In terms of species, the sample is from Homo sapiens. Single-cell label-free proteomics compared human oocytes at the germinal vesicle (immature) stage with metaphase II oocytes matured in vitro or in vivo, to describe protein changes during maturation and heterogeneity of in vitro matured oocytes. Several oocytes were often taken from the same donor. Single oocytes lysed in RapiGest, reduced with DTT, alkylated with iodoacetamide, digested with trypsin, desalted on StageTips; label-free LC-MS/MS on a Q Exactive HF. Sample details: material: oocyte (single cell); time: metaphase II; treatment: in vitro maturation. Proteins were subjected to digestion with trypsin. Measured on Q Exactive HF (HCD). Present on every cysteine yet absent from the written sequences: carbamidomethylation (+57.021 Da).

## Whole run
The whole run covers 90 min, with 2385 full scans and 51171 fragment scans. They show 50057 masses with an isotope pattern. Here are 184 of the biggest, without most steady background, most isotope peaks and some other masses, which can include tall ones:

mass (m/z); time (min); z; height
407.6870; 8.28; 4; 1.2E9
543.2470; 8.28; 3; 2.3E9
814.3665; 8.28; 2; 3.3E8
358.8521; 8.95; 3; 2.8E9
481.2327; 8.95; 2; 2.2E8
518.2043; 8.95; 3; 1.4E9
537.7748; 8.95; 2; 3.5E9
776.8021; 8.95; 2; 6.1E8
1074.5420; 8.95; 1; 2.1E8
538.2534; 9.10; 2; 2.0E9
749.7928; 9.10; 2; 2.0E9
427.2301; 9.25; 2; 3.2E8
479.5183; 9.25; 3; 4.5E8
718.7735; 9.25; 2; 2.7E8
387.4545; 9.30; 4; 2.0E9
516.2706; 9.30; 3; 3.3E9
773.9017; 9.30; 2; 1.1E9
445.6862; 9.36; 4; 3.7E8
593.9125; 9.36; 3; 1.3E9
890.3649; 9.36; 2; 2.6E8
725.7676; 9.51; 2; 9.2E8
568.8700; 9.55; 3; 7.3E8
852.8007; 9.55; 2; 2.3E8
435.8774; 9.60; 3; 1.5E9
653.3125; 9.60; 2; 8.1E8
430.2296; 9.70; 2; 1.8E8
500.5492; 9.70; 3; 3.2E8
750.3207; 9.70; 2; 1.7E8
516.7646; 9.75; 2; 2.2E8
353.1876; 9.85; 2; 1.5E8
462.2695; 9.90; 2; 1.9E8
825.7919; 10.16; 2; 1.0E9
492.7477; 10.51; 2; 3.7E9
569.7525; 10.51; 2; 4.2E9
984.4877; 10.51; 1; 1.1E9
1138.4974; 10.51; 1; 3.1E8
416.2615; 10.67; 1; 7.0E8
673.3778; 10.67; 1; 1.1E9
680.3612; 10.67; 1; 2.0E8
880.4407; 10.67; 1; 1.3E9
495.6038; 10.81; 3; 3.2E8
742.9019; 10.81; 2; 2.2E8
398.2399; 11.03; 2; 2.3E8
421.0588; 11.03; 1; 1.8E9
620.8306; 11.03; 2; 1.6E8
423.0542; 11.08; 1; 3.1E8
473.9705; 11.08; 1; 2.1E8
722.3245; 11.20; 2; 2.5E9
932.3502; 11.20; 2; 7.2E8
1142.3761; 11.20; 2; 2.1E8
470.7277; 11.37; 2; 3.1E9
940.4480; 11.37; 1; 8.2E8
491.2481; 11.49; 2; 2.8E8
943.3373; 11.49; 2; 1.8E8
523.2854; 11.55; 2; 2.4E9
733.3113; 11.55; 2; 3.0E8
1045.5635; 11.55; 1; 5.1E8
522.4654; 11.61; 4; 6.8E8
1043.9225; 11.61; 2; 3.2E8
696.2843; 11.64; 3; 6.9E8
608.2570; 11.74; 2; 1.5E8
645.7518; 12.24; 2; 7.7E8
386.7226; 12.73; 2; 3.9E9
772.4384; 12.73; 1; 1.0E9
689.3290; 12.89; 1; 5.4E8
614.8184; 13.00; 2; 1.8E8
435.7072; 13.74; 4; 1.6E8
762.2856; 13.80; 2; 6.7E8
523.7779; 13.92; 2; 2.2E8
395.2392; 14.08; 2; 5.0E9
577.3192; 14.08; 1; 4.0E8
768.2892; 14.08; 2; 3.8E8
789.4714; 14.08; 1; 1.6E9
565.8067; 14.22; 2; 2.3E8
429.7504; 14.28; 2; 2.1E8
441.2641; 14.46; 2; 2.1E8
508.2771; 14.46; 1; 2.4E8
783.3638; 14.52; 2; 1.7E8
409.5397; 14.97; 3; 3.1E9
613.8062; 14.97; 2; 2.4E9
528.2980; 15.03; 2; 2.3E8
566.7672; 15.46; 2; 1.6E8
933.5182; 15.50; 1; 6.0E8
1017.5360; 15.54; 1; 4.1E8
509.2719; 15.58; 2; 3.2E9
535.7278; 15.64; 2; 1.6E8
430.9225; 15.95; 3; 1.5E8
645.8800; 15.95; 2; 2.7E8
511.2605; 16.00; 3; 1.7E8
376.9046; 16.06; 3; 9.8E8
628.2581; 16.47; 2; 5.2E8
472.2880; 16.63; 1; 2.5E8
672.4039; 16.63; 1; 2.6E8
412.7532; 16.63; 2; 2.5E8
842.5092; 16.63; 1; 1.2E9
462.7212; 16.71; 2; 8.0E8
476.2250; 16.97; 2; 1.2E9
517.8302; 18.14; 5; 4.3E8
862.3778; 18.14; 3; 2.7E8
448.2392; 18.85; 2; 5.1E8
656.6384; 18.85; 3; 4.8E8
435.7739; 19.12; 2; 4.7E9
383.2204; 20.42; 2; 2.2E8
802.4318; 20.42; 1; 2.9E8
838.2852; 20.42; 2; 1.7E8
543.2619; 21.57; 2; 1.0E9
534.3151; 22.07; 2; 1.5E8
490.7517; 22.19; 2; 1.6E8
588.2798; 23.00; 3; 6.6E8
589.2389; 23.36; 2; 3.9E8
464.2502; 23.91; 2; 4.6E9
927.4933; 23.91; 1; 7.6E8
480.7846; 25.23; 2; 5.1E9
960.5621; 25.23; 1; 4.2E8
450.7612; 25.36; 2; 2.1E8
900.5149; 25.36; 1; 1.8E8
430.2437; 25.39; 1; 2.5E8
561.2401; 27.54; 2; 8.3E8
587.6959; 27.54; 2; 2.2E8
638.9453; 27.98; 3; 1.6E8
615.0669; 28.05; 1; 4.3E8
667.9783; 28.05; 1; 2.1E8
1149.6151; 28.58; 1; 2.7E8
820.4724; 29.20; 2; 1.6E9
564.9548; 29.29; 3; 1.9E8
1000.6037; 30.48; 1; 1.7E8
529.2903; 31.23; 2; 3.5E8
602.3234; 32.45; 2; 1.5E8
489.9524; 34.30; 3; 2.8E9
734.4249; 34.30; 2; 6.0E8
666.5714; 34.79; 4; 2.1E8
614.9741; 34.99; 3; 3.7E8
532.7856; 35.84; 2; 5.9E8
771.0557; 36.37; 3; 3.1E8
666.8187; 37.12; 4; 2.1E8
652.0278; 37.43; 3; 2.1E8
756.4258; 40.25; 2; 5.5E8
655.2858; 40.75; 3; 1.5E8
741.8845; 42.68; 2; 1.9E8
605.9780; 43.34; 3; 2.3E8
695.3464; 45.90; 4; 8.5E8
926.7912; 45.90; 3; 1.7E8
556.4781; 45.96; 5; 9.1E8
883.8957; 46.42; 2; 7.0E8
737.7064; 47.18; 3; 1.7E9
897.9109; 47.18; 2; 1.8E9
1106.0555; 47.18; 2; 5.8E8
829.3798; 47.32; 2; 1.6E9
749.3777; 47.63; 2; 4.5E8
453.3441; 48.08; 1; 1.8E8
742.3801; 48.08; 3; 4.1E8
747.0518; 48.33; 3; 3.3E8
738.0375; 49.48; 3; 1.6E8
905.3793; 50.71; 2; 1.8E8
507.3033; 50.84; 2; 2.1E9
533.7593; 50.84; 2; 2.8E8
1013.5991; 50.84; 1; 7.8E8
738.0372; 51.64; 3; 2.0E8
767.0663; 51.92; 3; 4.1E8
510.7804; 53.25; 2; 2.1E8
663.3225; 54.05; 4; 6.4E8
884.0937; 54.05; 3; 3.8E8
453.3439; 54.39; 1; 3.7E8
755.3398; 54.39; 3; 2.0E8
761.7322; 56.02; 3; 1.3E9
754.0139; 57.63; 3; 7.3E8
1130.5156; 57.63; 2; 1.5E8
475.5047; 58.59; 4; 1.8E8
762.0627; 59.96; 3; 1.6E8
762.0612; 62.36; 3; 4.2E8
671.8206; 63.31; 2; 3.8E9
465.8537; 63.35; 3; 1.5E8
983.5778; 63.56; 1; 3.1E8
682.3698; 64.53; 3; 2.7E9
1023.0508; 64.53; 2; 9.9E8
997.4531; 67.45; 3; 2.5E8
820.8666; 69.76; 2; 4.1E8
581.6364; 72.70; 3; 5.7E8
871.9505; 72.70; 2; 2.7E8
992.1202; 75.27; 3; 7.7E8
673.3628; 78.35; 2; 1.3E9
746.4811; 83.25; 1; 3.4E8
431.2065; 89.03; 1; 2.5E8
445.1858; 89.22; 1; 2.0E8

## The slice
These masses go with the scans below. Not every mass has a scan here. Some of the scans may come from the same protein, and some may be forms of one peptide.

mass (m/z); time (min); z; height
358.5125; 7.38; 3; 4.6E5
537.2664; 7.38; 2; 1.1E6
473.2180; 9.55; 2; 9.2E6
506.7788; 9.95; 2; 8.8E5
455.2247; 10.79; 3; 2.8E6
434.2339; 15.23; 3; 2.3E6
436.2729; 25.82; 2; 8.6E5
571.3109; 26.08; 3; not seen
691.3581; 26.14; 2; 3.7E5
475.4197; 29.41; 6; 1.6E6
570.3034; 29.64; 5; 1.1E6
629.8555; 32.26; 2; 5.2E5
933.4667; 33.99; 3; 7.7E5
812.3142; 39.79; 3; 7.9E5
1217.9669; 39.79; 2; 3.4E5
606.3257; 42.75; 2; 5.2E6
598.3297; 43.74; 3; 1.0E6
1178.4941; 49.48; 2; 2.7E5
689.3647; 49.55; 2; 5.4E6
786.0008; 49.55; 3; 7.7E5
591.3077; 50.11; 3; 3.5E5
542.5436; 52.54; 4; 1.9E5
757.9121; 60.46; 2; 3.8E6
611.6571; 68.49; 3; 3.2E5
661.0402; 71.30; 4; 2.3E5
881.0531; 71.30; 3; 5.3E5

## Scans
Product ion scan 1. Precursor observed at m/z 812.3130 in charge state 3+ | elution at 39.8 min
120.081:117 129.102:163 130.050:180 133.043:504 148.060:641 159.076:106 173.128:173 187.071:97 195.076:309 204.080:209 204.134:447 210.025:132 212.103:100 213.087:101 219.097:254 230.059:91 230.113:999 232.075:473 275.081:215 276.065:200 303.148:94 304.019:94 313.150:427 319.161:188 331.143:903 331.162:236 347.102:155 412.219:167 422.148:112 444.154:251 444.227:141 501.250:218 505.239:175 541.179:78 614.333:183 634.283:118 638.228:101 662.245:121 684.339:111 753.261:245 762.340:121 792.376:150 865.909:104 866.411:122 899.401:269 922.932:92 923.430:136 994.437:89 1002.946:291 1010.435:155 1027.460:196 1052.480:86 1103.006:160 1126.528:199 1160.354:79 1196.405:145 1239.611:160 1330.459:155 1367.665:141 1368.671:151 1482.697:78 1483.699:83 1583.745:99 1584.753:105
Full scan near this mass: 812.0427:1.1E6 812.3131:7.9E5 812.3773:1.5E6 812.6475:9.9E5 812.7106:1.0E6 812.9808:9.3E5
Annotation: 148.060 y1 +E, 219.097 y2 +A, 662.245 y6, 232.075 b2 +CA, 331.143 b3 +V, 444.227 b4 +L, 501.250 b5 +G, 614.333 b6 +L, 130.050 y1-18, 133.043 a1, 204.080 a2, 303.148 a3, 347.102 internal ACD, 444.154 internal DPAC
Call: CAVLGLCCSPDGCHADPACDAE
Confidence in the match: 90%
Source protein: Oxytocin-neurophysin 1 (OXT, P01178)

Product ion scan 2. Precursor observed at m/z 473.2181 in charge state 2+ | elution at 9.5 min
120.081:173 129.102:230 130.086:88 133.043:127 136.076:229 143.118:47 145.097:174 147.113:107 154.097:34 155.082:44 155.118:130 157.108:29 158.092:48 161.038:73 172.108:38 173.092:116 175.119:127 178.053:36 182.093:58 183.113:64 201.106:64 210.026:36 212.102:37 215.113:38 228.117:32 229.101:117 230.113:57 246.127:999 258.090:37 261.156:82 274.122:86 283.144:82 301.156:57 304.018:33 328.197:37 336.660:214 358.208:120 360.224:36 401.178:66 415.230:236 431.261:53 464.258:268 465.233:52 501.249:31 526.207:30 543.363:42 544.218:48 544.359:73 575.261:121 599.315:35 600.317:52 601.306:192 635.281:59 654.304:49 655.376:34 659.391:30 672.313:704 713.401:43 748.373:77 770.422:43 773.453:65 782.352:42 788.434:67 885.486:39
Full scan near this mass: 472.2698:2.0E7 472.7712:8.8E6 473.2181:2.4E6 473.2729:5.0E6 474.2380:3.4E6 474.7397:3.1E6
Annotation: 147.113 y1 +K, 261.156 y3 +GG, 358.208 y4 +P, 415.230 y5 +G, 575.261 y6 +C, 672.313 y7 +P, 336.660 y7^2+, 274.122 b2 +CL, 129.102 y1-18, 130.086 y1-17, 133.043 a1, 246.127 a2, 155.082 internal GP, 212.102 internal GPG, 258.090 internal PC, 526.207 internal PCGPGG
Call: CLPCGPGGK
Confidence in the match: 99%
Source protein: Oxytocin-neurophysin 1 (OXT, P01178) (or a close relative)

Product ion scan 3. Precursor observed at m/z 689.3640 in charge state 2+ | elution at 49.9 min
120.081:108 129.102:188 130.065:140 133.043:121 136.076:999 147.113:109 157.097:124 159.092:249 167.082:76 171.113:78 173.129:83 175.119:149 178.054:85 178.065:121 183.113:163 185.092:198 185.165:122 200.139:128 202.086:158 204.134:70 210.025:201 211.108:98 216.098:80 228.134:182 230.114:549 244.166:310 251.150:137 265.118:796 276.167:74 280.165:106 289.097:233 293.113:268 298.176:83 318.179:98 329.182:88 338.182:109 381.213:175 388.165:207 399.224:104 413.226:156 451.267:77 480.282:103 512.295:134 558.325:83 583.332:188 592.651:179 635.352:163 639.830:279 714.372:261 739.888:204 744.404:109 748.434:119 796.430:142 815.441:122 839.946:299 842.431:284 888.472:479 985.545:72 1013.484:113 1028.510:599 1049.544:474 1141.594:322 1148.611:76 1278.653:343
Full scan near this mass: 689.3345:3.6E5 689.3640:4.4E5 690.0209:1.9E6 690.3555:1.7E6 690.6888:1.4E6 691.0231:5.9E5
Annotation: 175.119 y1 +R, 276.167 y2 +T, 413.226 y3 +H, 512.295 y4 +V, 583.332 y5 +A, 714.372 y6 +M, 842.431 y7 +Q, 1028.510 y8 +W, 1141.594 y9 +L, 1278.653 y10 +H, 639.830 y10^2+, 338.182 internal VHT, 159.092 imm(W)
Call: VHLWQMAVHTR
Confidence in the match: 99%
Source protein: T-cell leukemia/lymphoma protein 1B (TCL1B, O95988)

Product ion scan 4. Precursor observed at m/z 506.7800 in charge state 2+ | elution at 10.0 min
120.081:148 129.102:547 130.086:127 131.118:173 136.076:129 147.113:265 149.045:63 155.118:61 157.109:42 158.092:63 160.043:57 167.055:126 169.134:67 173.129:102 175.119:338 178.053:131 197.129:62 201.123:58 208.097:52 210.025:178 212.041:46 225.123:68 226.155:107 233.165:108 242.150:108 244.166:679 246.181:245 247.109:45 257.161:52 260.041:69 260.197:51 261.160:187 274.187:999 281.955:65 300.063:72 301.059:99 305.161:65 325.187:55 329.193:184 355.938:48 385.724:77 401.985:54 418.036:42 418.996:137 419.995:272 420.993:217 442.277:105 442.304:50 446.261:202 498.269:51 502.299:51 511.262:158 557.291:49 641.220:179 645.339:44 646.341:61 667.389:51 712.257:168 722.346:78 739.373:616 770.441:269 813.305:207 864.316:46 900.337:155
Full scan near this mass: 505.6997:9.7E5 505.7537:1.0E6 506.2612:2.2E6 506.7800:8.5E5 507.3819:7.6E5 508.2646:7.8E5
Annotation: 175.119 y1 +R, 274.187 y2 +V, 502.299 y4 +LD, 511.262 b5, 739.373 b7 +LD, 157.109 y1-18, 158.092 y1-17, 257.161 y2-17, 722.346 b7-17, 498.269 precursor-17^2+
Call: RAAPDLDVR
Confidence in the match: 90%
Source protein: Oxytocin-neurophysin 1 (OXT, P01178)

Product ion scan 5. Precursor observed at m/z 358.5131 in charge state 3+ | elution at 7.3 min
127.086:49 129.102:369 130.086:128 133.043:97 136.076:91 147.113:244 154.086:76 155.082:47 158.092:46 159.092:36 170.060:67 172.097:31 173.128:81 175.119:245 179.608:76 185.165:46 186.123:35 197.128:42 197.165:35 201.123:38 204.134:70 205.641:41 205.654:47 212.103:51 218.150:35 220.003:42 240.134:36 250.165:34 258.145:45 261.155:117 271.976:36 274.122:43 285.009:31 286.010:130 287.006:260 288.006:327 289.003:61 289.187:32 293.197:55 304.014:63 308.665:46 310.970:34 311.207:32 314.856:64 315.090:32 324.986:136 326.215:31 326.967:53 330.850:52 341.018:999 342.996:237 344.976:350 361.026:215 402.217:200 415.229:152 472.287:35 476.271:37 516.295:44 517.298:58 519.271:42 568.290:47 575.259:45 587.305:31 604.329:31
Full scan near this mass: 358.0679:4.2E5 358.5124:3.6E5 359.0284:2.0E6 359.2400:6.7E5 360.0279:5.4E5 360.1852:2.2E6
Relative to scan 2, the neutral mass is about 128.10 Da heavier. Shared peaks include that scan's y1, y3, y5 and y6. Moved by the same mass: scan 2's b2 to 402.217 (b3 here).
Annotation: 147.113 y1 +K, 204.134 y2 +G, 261.155 y3 +G, 179.608 y4^2+ +P, 415.229 y5 +G, 575.259 y6 +C, 402.217 b3 +KCL, 129.102 y1-18, 130.086 y1-17, 186.123 y2-18, 133.043 imm(C(cam))
Call: KCLPCGPGGK
Confidence in the match: 99%
Source protein: Oxytocin-neurophysin 1 (OXT, P01178)

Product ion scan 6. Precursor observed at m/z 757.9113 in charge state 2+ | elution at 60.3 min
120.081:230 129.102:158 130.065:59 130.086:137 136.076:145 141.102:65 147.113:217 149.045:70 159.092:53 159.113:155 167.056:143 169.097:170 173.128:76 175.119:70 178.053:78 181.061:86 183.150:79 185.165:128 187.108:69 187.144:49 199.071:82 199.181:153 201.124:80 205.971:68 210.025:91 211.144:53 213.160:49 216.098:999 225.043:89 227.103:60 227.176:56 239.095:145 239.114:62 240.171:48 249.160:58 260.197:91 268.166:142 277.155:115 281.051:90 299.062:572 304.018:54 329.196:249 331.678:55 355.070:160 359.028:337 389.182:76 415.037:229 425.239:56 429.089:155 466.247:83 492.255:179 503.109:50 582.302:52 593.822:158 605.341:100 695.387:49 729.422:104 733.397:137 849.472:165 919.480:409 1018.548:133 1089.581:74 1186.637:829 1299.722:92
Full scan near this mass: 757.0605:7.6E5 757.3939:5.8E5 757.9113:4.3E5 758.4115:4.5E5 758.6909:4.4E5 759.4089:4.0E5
Annotation: 175.119 y1 +R, 329.196 y3 +PG, 492.255 y4 +Y, 605.341 y5 +L, 733.397 y6 +Q, 919.480 y7 +W, 1018.548 y8 +V, 1089.581 y9 +A, 593.822 y10^2+ +P, 1299.722 y11 +L, 216.098 b2 +SQ, 1186.637 b10, 199.071 b2-17, 268.166 internal PAV, 582.302 internal PAVWQ, 695.387 internal PAVWQL, 136.076 imm(Y), 159.092 imm(W)
Call: SQLPAVWQLYPGR
Confidence in the match: 99%
Source protein: T-cell leukemia/lymphoma protein 1B (TCL1B, O95988)

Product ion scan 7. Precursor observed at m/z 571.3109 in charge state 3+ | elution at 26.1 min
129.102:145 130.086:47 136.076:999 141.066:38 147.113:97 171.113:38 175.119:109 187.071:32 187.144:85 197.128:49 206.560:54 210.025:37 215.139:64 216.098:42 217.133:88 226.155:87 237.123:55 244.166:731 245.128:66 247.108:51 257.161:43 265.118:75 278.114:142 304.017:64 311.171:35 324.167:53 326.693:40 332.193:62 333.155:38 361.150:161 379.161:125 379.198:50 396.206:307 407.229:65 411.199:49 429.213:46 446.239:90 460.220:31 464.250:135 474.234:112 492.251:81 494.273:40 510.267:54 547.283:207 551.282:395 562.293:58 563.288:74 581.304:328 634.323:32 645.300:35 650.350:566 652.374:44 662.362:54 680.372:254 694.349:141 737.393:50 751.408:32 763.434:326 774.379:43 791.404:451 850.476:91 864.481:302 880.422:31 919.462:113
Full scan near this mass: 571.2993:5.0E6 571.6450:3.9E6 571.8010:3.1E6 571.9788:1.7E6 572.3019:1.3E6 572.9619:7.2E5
Annotation: 147.113 y1 +K, 332.193 y3 +GQ, 547.283 y5 +SQ, 694.349 y6 +F, 791.404 y7 +P, 396.206 y7^2+, 919.462 y9 +GA, 324.167 b3 +SVH, 411.199 b4 +S, 510.267 b5 +V, 581.304 b6 +A, 680.372 b7 +V, 850.476 b9 +IG, 129.102 y1-18, 130.086 y1-17, 257.161 y2-18, 774.379 y7-17, 492.251 b5-18, 563.288 b6-18, 662.362 b7-18, 652.374 a7, 460.220 internal PFSQ, 645.300 internal PFSQGQ
Call: SVHSVAVIGAPFSQGQK
Confidence in the match: 99%
Source protein: Arginase-2, mitochondrial (ARG2, P78540)
Probable co-eluting peptide: GGYTLVSGYPK (2+, m/z 571.30): 244.166 y2, 278.114 b3, 379.161 b4, 407.229 y3, 464.250 y4, 551.282 y5, 650.350 y6, 763.434 y7, 864.481 y8

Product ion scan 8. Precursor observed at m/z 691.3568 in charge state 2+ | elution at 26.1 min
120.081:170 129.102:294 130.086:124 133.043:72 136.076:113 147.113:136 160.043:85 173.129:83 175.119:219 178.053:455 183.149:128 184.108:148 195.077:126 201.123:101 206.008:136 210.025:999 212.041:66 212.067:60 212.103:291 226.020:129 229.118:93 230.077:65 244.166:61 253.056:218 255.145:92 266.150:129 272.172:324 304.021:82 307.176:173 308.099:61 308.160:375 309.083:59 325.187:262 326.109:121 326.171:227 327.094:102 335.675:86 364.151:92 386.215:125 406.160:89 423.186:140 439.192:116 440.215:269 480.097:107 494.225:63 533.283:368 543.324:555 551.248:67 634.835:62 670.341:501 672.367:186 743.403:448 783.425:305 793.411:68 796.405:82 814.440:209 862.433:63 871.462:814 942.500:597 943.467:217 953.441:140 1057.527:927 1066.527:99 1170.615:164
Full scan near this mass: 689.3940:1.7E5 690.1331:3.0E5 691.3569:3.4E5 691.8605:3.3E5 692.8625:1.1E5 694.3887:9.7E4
Annotation: 175.119 y1 +R, 543.324 y5, 672.367 y6 +E, 743.403 y7 +A, 814.440 y8 +A, 871.462 y9 +G, 942.500 y10 +A, 1057.527 y11 +D, 1170.615 y12 +L, 212.103 b2 +NP, 325.187 b3 +L, 440.215 b4 +D, 195.077 b2-17, 307.176 b3-18, 308.160 b3-17, 423.186 b4-17, 494.225 b5-17, 551.248 b6-17, 184.108 a2, 201.123 internal LD-28, 229.118 internal LD, 326.171 internal PLD
Call: NPLDAGAAEPIASR
Confidence in the match: 99%
Source protein: Citron Rho-interacting kinase (CIT, O14578)

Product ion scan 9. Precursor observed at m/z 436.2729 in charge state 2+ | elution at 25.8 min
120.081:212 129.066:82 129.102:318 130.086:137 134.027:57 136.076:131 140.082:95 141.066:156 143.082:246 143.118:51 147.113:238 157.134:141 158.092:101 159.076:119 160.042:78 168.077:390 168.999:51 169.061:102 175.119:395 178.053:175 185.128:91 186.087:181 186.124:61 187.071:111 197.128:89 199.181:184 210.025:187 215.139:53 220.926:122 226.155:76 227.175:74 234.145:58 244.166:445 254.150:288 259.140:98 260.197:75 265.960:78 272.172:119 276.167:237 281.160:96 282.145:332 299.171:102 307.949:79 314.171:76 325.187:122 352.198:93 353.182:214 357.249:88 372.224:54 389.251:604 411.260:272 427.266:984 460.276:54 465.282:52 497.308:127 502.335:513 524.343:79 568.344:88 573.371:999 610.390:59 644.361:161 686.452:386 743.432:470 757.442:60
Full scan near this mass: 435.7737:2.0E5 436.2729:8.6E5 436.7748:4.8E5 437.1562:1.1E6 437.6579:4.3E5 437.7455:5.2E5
Annotation: 175.119 y1 +R, 276.167 y2 +T, 389.251 y3 +L, 502.335 y4 +L, 573.371 y5 +A, 686.452 y6 +I, 186.087 b2 +QG, 299.171 b3 +I, 259.140 y2-17, 372.224 y3-17, 168.077 b2-18, 169.061 b2-17, 281.160 b3-18, 282.145 b3-17, 352.198 b4-18, 353.182 b4-17, 465.282 b5-18, 158.092 a2, 427.266 precursor-18^2+, 157.134 internal IA-28, 185.128 internal IA, 197.128 internal LT-18, 199.181 internal LL-28, 215.139 internal LT, 227.175 internal LL
Call: QGIALLTR
Confidence in the match: 99%
Source protein: Sorting nexin-30 (SNX30, Q5VWJ9)

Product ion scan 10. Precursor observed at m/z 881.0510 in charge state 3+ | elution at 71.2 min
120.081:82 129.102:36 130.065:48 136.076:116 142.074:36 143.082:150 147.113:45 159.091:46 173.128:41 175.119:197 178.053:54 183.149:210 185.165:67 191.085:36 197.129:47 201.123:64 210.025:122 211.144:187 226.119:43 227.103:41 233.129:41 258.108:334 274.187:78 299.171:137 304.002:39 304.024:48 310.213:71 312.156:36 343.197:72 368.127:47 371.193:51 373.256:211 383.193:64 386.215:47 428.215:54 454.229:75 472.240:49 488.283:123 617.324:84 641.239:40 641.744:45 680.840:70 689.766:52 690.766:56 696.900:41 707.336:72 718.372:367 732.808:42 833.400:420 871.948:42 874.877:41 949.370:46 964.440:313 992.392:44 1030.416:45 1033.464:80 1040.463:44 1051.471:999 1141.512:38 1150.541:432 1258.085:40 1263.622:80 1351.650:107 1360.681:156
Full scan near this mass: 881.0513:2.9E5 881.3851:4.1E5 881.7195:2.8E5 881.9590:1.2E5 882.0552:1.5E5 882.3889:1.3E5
Annotation: 175.119 y1 +R, 274.187 y2 +V, 373.256 y3 +V, 488.283 y4 +D, 617.324 y5 +E, 718.372 y6 +T, 833.400 y7 +D, 964.440 y8 +M, 1051.471 y9 +S, 1150.541 y10 +V, 1263.622 y11 +L, 1360.681 y12 +P, 680.840 y12^2+, 143.082 b2 +AA, 258.108 b3 +D, 371.193 b4 +L, 472.240 b5 +T, 992.392 b10, 1033.464 y9-18, 454.229 b5-18, 343.197 a4, 183.149 internal PL-28, 211.144 internal PL, 227.103 internal EP, 310.213 internal PLV
Call: AADLTLGPEACEPLVSMDTEDVVR plus an iron(III) ion in place of three protons (+52.911 Da), site not determined
Confidence in the match: 90%
Source protein: Zona pellucida sperm-binding protein 3 (ZP3, P21754)

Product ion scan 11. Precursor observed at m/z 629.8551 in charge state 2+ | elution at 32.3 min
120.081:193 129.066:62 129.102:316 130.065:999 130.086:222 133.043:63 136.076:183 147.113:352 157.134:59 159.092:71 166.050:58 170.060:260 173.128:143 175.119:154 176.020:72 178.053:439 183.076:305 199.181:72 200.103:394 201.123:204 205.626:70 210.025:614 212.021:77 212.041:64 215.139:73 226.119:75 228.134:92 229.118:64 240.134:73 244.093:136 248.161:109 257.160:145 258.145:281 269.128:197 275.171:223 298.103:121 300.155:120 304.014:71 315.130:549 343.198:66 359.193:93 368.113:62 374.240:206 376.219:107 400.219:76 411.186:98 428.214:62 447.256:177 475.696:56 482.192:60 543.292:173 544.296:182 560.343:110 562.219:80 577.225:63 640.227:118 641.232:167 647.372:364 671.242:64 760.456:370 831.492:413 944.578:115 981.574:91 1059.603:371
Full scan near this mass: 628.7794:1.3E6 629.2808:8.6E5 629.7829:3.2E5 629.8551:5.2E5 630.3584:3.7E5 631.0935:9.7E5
Annotation: 147.113 y1 +K, 248.161 y2 +T, 376.219 y3 +Q, 447.256 y4 +A, 560.343 y5 +L, 647.372 y6 +S, 760.456 y7 +L, 831.492 y8 +A, 944.578 y9 +L, 1059.603 y10 +D, 200.103 b2 +AQ, 315.130 b3 +D, 428.214 b4 +L, 129.102 y1-18, 130.086 y1-17, 359.193 y3-17, 183.076 b2-17, 298.103 b3-17, 411.186 b4-17, 400.219 a4, 300.155 internal DLA
Call: AQDLALSLAQTK
Confidence in the match: 99%
Source protein: Centrosome-associated protein CEP250 (CEP250, Q9BV73)

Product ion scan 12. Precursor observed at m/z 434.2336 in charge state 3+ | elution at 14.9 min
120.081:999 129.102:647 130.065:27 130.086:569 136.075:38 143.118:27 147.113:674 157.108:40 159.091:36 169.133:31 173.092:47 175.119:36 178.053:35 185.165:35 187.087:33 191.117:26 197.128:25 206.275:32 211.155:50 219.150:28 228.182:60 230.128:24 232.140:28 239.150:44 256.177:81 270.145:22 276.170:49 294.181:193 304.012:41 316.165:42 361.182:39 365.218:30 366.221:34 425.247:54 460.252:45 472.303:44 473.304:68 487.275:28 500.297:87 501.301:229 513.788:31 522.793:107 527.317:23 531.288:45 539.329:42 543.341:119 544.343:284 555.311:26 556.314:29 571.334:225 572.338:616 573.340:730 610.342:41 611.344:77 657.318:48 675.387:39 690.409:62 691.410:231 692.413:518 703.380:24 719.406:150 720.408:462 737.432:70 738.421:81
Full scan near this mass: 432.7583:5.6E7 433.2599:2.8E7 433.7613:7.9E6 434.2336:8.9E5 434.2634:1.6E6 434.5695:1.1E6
Annotation: 175.119 y1 +R, 232.140 y2 +G, 361.182 y3 +E, 460.252 y4 +V, 531.288 y5 +A, 657.318 b5, 157.108 y1-18, 191.117 b3-18^2+
Call: RLEEELAVEGR
Confidence in the match: 90%
Source protein: Centrosome-associated protein CEP250 (CEP250, Q9BV73)

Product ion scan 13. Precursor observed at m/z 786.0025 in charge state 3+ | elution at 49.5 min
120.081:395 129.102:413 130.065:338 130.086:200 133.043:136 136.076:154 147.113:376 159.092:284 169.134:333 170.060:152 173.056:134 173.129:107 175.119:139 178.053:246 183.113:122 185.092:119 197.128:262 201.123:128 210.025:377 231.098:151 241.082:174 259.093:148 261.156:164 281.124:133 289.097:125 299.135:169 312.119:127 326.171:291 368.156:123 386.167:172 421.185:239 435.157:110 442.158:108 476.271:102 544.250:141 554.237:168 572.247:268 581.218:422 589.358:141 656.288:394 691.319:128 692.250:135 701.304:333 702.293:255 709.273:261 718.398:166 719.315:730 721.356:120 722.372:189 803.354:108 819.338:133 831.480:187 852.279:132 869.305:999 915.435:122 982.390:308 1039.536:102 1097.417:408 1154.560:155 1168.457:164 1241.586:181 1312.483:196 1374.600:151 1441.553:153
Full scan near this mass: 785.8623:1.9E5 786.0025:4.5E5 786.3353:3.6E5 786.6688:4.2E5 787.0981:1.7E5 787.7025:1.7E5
Annotation: 147.113 y1 +K, 261.156 y2 +N, 421.185 y3 +C, 581.218 y4 +C, 709.273 y5 +Q, 869.305 y6 +C, 435.157 y6^2+, 982.390 y7 +I, 1097.417 y8 +D, 1168.457 y9 +A, 1441.553 y12 +EGS, 819.338 y14^2+ +PV, 185.092 b2 +PS, 299.135 b3 +N, 386.167 b4 +S, 572.247 b5 +W, 719.315 b6 +F, 915.435 b8 +PV, 1374.600 b13, 129.102 y1-18, 130.086 y1-17, 692.250 y5-17, 852.279 y6-17, 281.124 b3-18, 368.156 b4-18, 554.237 b5-18, 701.304 b6-18, 702.293 b6-17, 544.250 a5, 691.319 a6, 169.134 internal PV-28, 197.128 internal PV, 289.097 internal CQ, 326.171 internal PVE, 120.081 imm(F), 133.043 imm(C(cam)), 159.092 imm(W)
Call: PSNSWFPVEGSADICQCCNK
Confidence in the match: 99%
Source protein: Zona pellucida sperm-binding protein 3 (ZP3, P21754)

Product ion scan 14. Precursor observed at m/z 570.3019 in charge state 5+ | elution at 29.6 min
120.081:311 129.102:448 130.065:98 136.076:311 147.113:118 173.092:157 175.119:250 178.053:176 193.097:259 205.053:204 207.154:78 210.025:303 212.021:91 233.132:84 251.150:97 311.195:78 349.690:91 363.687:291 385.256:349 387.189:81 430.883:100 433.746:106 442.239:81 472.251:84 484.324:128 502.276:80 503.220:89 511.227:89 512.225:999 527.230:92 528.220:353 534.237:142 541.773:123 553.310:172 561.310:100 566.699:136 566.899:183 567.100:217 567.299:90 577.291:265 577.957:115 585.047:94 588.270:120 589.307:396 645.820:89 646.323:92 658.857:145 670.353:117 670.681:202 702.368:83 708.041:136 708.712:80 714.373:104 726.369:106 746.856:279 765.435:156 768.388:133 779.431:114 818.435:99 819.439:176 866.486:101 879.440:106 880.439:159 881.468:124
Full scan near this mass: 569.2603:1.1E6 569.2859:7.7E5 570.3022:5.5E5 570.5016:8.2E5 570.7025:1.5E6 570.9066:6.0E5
Annotation: 175.119 y1 +R, 385.256 y3 +PL, 484.324 y4 +V, 311.195 y5^2+ +H, 765.435 y7 +GS, 866.486 y8 +T, 433.746 y8^2+, 502.276 y9^2+ +H, 658.857 y12^2+ +AEI, 779.431 y14^2+ +LQ, 670.353 y19^3+, 708.041 y20^3+ +L, 442.239 b4, 589.307 b5 +F, 726.369 b6 +H, 363.687 b6^2+, 541.773 b10^2+, 577.291 b11^2+ +A, 645.820 b12^2+ +H, 430.883 b12^3+, 702.368 b13^2+ +L, 577.957 b16^3+ +QAE, 714.373 y13-17^2+, 879.440 b8-17, 566.699 precursor-18^5+, 566.899 precursor-17^5+, 120.081 imm(F), 567.100 precursor-17^5+ M+1, 567.299 precursor-17^5+ M+2, 646.323 b12^2+ M+1
Call: RSPTFHLGDAAHLQAEIHTGSHVPLR
Confidence in the match: 99%
Source protein: Zona pellucida sperm-binding protein 3 (ZP3, P21754)

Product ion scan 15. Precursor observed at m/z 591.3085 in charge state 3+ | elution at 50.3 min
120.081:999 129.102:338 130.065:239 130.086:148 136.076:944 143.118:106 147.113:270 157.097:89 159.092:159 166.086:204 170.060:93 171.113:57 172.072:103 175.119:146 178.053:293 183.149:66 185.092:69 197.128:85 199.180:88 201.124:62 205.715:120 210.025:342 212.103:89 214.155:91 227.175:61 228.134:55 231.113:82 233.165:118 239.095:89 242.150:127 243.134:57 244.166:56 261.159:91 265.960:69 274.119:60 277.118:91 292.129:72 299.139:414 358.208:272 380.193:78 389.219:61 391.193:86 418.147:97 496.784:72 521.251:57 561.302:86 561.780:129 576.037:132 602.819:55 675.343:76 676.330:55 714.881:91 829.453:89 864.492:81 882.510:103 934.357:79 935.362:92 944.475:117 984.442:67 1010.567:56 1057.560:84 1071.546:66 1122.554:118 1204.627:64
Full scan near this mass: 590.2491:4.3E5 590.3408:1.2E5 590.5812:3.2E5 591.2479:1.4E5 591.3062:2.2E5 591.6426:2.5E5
Annotation: 147.113 y1 +K, 261.159 y2 +N, 358.208 y3 +P, 829.453 y7, 944.475 y8 +D, 1057.560 y9 +L, 1204.627 y10 +F, 602.819 y10^2+, 129.102 y1-18, 130.086 y1-17, 714.881 y12-17^2+, 299.139 a2, 201.124 internal SL, 212.103 internal PN, 214.155 internal QL-28, 242.150 internal QL, 292.129 internal YQ, 389.219 internal QLF, 120.081 imm(F), 136.076 imm(Y)
Call: YYQLFLDSLRDPNK
Confidence in the match: 99%
Source protein: KIF-binding protein (KIFBP, Q96EK5)

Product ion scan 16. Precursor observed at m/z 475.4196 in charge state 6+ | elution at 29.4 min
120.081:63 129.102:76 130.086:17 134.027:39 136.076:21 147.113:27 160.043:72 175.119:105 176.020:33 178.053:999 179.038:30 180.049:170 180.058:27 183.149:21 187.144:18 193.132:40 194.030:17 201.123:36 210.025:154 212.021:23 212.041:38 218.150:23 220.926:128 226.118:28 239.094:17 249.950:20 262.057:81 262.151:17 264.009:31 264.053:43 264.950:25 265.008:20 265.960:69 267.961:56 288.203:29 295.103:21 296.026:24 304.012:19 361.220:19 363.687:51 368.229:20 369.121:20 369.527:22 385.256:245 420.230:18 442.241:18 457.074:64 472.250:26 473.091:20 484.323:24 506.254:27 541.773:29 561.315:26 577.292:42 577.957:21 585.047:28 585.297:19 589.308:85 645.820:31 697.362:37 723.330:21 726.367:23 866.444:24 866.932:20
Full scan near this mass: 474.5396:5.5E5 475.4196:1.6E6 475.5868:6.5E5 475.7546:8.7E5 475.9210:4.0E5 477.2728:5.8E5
Same neutral mass as scan 14, at another charge and at about the same time. The peaks in common include scan 14's b6^2+, b10^2+, b11^2+, b12^2+, b16^3+, y1, y3 and y4.
Annotation: 175.119 y1 +R, 288.203 y2 +L, 385.256 y3 +P, 193.132 y3^2+, 484.323 y4 +V, 442.241 b4, 589.308 b5 +F, 726.367 b6 +H, 363.687 b6^2+, 420.230 b7^2+ +L, 506.254 b9^2+ +GD, 541.773 b10^2+ +A, 577.292 b11^2+ +A, 645.820 b12^2+ +H, 577.957 b16^3+, 368.229 y3-17, 561.315 a5, 120.081 imm(F)
Call: RSPTFHLGDAAHLQAEIHTGSHVPLR
Confidence in the match: 99%
Source protein: Zona pellucida sperm-binding protein 3 (ZP3, P21754)

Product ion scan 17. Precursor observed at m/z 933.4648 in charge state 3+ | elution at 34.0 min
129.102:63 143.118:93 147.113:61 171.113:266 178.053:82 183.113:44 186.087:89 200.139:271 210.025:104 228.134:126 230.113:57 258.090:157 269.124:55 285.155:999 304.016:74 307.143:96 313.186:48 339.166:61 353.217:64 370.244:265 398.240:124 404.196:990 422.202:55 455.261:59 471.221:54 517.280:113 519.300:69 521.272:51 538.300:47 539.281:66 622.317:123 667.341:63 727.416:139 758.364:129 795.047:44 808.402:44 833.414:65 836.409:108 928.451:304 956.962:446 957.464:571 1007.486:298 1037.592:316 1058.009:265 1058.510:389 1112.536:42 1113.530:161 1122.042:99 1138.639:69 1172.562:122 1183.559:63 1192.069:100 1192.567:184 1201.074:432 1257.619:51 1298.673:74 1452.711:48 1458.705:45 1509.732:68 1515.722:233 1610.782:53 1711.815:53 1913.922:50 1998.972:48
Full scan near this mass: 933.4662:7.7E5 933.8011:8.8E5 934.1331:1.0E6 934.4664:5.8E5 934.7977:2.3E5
Annotation: 147.113 y1 +K, 307.143 y2 +C, 404.196 y3 +P, 517.280 y4 +L, 727.416 y6 +PL, 1037.592 y9 +PGR, 519.300 y9^2+, 1138.639 y10 +T, 1298.673 y11 +C, 1458.705 y12 +C, 1515.722 y13 +G, 758.364 y13^2+, 836.409 y15^2+ +GV, 928.451 y17^2+ +PS, 956.962 y18^2+ +G, 1007.486 y19^2+ +T, 1058.009 y20^2+ +T, 1122.042 y21^2+ +Q, 1172.562 y22^2+ +T, 1201.074 y23^2+ +G, 1257.619 y24^2+ +I, 171.113 b2 +VA, 285.155 b3 +N, 398.240 b4 +I, 455.261 b5 +G, 129.102 y1-18, 1113.530 y21-17^2+, 1192.069 y23-18^2+, 1192.567 y23-17^2+, 538.300 b6-18, 539.281 b6-17, 667.341 b7-17, 143.118 a2, 370.244 a4, 186.087 internal AN, 200.139 internal NI-28, 228.134 internal NI, 230.113 internal TQ, 258.090 internal PC, 957.464 y18^2+ M+1, 1058.510 y20^2+ M+1
Call: VANIGTQTTGPSGVGCCTPGRPLLPCK
Confidence in the match: 99%
Source protein: Polyadenylate-binding protein 1-like (PABPC1L, Q4VXU2)

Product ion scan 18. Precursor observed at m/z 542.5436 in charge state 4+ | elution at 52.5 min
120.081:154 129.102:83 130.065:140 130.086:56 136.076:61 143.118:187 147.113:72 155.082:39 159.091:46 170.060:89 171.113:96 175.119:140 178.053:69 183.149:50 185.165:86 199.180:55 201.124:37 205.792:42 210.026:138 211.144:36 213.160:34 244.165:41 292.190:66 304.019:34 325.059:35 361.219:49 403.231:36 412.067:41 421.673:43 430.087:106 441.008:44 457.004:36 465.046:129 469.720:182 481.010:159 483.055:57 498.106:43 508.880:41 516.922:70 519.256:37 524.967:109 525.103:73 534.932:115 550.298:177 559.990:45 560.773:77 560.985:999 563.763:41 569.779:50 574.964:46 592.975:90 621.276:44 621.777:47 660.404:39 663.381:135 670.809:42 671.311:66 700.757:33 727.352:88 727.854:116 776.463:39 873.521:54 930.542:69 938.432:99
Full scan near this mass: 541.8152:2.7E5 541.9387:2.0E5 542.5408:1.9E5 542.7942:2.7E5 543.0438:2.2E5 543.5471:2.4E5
Annotation: 175.119 y1 +R, 403.231 y3 +LD, 550.298 y4 +F, 663.381 y5 +I, 776.463 y6 +L, 873.521 y7 +P, 930.542 y8 +G, 938.432 b8, 469.720 b8^2+, 519.256 b9^2+ +V, 569.779 b10^2+ +T, 560.773 b10-18^2+, 120.081 imm(F)
Call: RHVTEEADVTVGPLIFLDR
Confidence in the match: 99%
Source protein: Zona pellucida sperm-binding protein 3 (ZP3, P21754)

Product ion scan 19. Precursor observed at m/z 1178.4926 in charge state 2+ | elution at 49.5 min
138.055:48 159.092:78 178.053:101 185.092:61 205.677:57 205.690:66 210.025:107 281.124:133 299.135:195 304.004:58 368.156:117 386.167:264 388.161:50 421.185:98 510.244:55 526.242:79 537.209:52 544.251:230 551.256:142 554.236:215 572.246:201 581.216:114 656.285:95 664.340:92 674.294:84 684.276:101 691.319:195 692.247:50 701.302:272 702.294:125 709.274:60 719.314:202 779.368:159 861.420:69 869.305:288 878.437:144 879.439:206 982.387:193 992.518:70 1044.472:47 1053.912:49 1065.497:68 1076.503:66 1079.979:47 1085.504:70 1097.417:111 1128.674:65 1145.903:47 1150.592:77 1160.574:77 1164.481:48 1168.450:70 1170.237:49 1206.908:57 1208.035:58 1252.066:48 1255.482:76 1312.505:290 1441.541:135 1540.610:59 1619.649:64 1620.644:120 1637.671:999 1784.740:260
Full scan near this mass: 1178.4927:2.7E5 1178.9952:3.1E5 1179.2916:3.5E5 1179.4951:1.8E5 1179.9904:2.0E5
The same neutral mass as scan 13, at another charge and at about the same time. Recurring here: scan 13's y3, y4, y5, y6, y7, y8, y9 and y12.
Annotation: 421.185 y3 +CNK, 581.216 y4 +C, 709.274 y5 +Q, 869.305 y6 +C, 982.387 y7 +I, 1097.417 y8 +D, 1168.450 y9 +A, 1255.482 y10 +S, 1312.505 y11 +G, 1441.541 y12 +E, 1540.610 y13 +V, 1637.671 y14 +P, 1784.740 y15 +F, 185.092 b2 +PS, 299.135 b3 +N, 386.167 b4 +S, 572.246 b5 +W, 719.314 b6 +F, 1044.472 b9 +PVE, 692.247 y5-17, 1619.649 y14-18, 1620.644 y14-17, 281.124 b3-18, 368.156 b4-18, 554.236 b5-18, 701.302 b6-18, 702.294 b6-17, 544.251 a5, 691.319 a6, 388.161 internal NSW, 159.092 imm(W)
Call: PSNSWFPVEGSADICQCCNK
Confidence in the match: 99%
Source protein: Zona pellucida sperm-binding protein 3 (ZP3, P21754)

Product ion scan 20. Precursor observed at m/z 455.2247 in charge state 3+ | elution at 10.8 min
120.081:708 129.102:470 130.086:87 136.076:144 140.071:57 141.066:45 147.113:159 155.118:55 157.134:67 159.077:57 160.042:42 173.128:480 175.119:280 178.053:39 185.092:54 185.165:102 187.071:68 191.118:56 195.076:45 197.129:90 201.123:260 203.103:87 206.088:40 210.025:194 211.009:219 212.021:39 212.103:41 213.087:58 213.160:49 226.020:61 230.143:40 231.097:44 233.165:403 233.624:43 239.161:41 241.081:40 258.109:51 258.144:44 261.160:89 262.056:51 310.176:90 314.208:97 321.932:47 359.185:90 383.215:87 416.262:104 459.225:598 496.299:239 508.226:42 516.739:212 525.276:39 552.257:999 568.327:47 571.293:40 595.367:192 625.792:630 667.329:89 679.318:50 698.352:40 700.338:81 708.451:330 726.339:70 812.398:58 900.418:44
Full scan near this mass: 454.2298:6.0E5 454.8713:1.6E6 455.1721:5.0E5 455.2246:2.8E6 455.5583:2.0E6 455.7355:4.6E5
Annotation: 175.119 y1 +R, 230.143 y3^2+ +QR, 359.185 y5^2+ +EE, 459.225 y7^2+ +AE, 516.739 y8^2+ +D, 552.257 y9^2+ +A, 625.792 y10^2+ +F, 261.160 b2 +LF, 571.293 y4-17, 700.338 y5-17, 900.418 y7-17, 508.226 y8-17^2+, 233.165 a2, 159.077 internal AD-28, 187.071 internal AD, 258.109 internal EQ, 120.081 imm(F)
Call: LFADAEEEQRR
Confidence in the match: 99%
Source protein: Vesicle-fusing ATPase (NSF, P46459)

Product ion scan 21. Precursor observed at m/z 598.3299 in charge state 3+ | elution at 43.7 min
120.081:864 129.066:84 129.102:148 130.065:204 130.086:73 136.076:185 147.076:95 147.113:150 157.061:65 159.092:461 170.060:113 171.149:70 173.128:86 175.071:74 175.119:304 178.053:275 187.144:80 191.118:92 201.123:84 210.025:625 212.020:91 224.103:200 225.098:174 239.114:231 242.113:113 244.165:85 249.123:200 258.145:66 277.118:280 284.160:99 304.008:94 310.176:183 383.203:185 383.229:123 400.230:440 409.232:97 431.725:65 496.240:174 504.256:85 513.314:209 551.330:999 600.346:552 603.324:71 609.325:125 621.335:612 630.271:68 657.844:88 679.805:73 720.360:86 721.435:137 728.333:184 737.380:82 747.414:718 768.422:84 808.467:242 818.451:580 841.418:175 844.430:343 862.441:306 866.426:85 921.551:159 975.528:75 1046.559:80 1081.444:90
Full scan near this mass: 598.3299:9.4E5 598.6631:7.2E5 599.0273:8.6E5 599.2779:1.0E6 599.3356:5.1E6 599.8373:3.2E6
Annotation: 175.119 y1 +R, 400.230 y3 +PQ, 513.314 y4 +L, 600.346 y5 +S, 747.414 y6 +F, 818.451 y7 +A, 239.114 b2 +TH, 621.335 b6, 862.441 b9 +PGS, 431.725 b9^2+, 975.528 b10 +I, 1046.559 b11 +A, 383.203 y3-17, 504.256 b5-18, 603.324 b6-18, 844.430 b9-18, 173.128 internal SI-28, 201.123 internal SI, 224.103 internal PGS-18, 242.113 internal PGS, 258.145 internal GSI, 284.160 internal PSV, 383.229 internal PSVV, 120.081 imm(F)
Call: THPSVVPGSIAFSLPQR
Confidence in the match: 99%
Source protein: Vesicle-fusing ATPase (NSF, P46459)

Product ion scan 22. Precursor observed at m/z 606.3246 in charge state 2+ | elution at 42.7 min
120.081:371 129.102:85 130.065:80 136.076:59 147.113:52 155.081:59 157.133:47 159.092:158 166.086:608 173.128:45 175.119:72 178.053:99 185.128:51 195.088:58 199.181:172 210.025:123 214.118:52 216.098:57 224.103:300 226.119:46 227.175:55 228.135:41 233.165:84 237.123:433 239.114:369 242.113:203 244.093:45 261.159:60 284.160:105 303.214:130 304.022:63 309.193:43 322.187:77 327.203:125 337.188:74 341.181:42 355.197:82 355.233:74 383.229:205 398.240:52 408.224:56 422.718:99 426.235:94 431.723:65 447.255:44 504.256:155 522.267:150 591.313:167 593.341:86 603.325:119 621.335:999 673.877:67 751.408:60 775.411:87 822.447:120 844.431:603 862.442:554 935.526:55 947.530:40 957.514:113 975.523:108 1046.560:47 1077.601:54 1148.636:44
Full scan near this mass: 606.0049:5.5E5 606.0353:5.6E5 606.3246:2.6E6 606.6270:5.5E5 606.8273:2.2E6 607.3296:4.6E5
Against scan 21, the neutral mass is about 581.33 Da lighter. The peaks in common include scan 21's b2, b6, b9, b9^2+, b10 and b11. Shifted by that mass: that scan's y6 to 166.086 (y1 here), y7 to 237.123 (y2 here).
Annotation: 166.086 y1 +F, 237.123 y2 +A, 591.313 y6, 239.114 b2 +TH, 522.267 b5 +PSV, 621.335 b6 +V, 775.411 b8 +PG, 862.442 b9 +S, 431.723 b9^2+, 975.523 b10 +I, 1046.560 b11 +A, 504.256 b5-18, 603.325 b6-18, 844.431 b9-18, 422.718 b9-18^2+, 957.514 b10-18, 593.341 a6, 947.530 a10, 155.081 internal PG, 157.133 internal IA-28, 185.128 internal IA, 224.103 internal PGS-18, 242.113 internal PGS, 284.160 internal PSV, 341.181 internal VPGS, 355.197 internal PGSI, 383.229 internal PSVV, 426.235 internal PGSIA, 120.081 imm(F)
Call: THPSVVPGSIAF
Confidence in the match: 99%
Source protein: Vesicle-fusing ATPase (NSF, P46459)

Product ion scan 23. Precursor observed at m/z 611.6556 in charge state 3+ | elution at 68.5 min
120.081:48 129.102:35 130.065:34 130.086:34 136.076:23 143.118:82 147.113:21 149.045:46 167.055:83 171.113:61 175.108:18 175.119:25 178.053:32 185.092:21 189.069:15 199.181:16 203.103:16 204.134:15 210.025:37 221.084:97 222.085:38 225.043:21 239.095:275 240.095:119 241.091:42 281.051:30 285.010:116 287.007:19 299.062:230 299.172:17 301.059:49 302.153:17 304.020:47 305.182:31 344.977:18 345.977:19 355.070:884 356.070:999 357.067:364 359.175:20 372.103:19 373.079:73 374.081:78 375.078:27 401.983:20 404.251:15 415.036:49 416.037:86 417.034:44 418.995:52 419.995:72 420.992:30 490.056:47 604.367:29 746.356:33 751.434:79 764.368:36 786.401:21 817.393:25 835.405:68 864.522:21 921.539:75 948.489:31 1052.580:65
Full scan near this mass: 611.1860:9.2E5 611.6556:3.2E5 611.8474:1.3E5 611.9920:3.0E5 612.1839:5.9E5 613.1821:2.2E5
Annotation: 175.119 y1 +R, 764.368 y7, 835.405 y8 +A, 948.489 y9 +I, 203.103 b2 +TT, 786.401 b8, 746.356 y7-18, 817.393 y8-18, 185.092 b2-18, 175.108 a2, 120.081 imm(F)
Call: TTANLAVDVIASSFGQT(-18.01)R
Confidence in the match: 15%
Close rivals: TTANLAVDVIASS(-18.01)FGQTR (10%); TTANLAVDVIAS(-18.01)SFGQTR (10%)
Source protein: Arginase-2, mitochondrial (ARG2, P78540), if the peptide is right

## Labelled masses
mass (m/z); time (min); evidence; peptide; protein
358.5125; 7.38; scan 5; KCLPCGPGGK; OXT
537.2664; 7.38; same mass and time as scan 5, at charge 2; KCLPCGPGGK; OXT
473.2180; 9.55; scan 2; CLPCGPGGK; OXT (or a close relative)
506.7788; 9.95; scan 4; RAAPDLDVR; OXT
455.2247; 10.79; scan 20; LFADAEEEQRR; NSF
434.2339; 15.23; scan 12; RLEEELAVEGR; CEP250
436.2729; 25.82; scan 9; QGIALLTR; SNX30
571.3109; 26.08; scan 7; SVHSVAVIGAPFSQGQK; ARG2
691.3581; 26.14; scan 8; NPLDAGAAEPIASR; CIT
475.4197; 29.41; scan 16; RSPTFHLGDAAHLQAEIHTGSHVPLR; ZP3
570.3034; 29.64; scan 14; RSPTFHLGDAAHLQAEIHTGSHVPLR; ZP3
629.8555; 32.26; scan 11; AQDLALSLAQTK; CEP250
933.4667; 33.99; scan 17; VANIGTQTTGPSGVGCCTPGRPLLPCK; PABPC1L
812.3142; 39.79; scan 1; CAVLGLCCSPDGCHADPACDAE; OXT
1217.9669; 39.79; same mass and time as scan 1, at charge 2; CAVLGLCCSPDGCHADPACDAE; OXT
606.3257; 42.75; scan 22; THPSVVPGSIAF; NSF
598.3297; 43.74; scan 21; THPSVVPGSIAFSLPQR; NSF
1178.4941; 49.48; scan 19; PSNSWFPVEGSADICQCCNK; ZP3
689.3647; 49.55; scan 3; VHLWQMAVHTR; TCL1B
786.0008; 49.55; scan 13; PSNSWFPVEGSADICQCCNK; ZP3
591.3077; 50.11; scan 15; YYQLFLDSLRDPNK; KIFBP
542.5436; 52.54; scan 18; RHVTEEADVTVGPLIFLDR; ZP3
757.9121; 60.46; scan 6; SQLPAVWQLYPGR; TCL1B
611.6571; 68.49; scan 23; TTANLAVDVIASSFGQT(-18.01)R (only a guess); ARG2, if the peptide is right
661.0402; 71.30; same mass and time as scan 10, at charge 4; AADLTLGPEACEPLVSMDTEDVVR, carrying an iron(III) ion in place of three protons (+52.911 Da) at an undetermined site; ZP3
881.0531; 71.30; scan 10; AADLTLGPEACEPLVSMDTEDVVR with an iron(III) ion in place of three protons (+52.911 Da); the site is not settled; ZP3

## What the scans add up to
- Scans 1, 2, 4 and 5: 4 peptides of Oxytocin-neurophysin 1 (OXT, P01178). These scans cover residues 31-49 and 98-119 of its 125 residues. 1 of the peptides could also come from a close relative.
- Scans 3 and 6: 2 peptides of T-cell leukemia/lymphoma protein 1B (TCL1B, O95988). These scans cover residues 61-71 and 82-94 of its 128 residues.
- Scans 10, 13, 14, 16, 18 and 19: 4 peptides of Zona pellucida sperm-binding protein 3 (ZP3, P21754). These scans cover residues 68-91, 186-211, 305-324 and 352-370 of its 424 residues.
- Scans 11 and 12: 2 peptides of Centrosome-associated protein CEP250 (CEP250, Q9BV73). These scans cover residues 1870-1880 and 2173-2184 of its 2442 residues.
- Scans 20, 21 and 22: 3 peptides of Vesicle-fusing ATPase (NSF, P46459). These scans cover residues 51-67 and 305-315 of its 744 residues.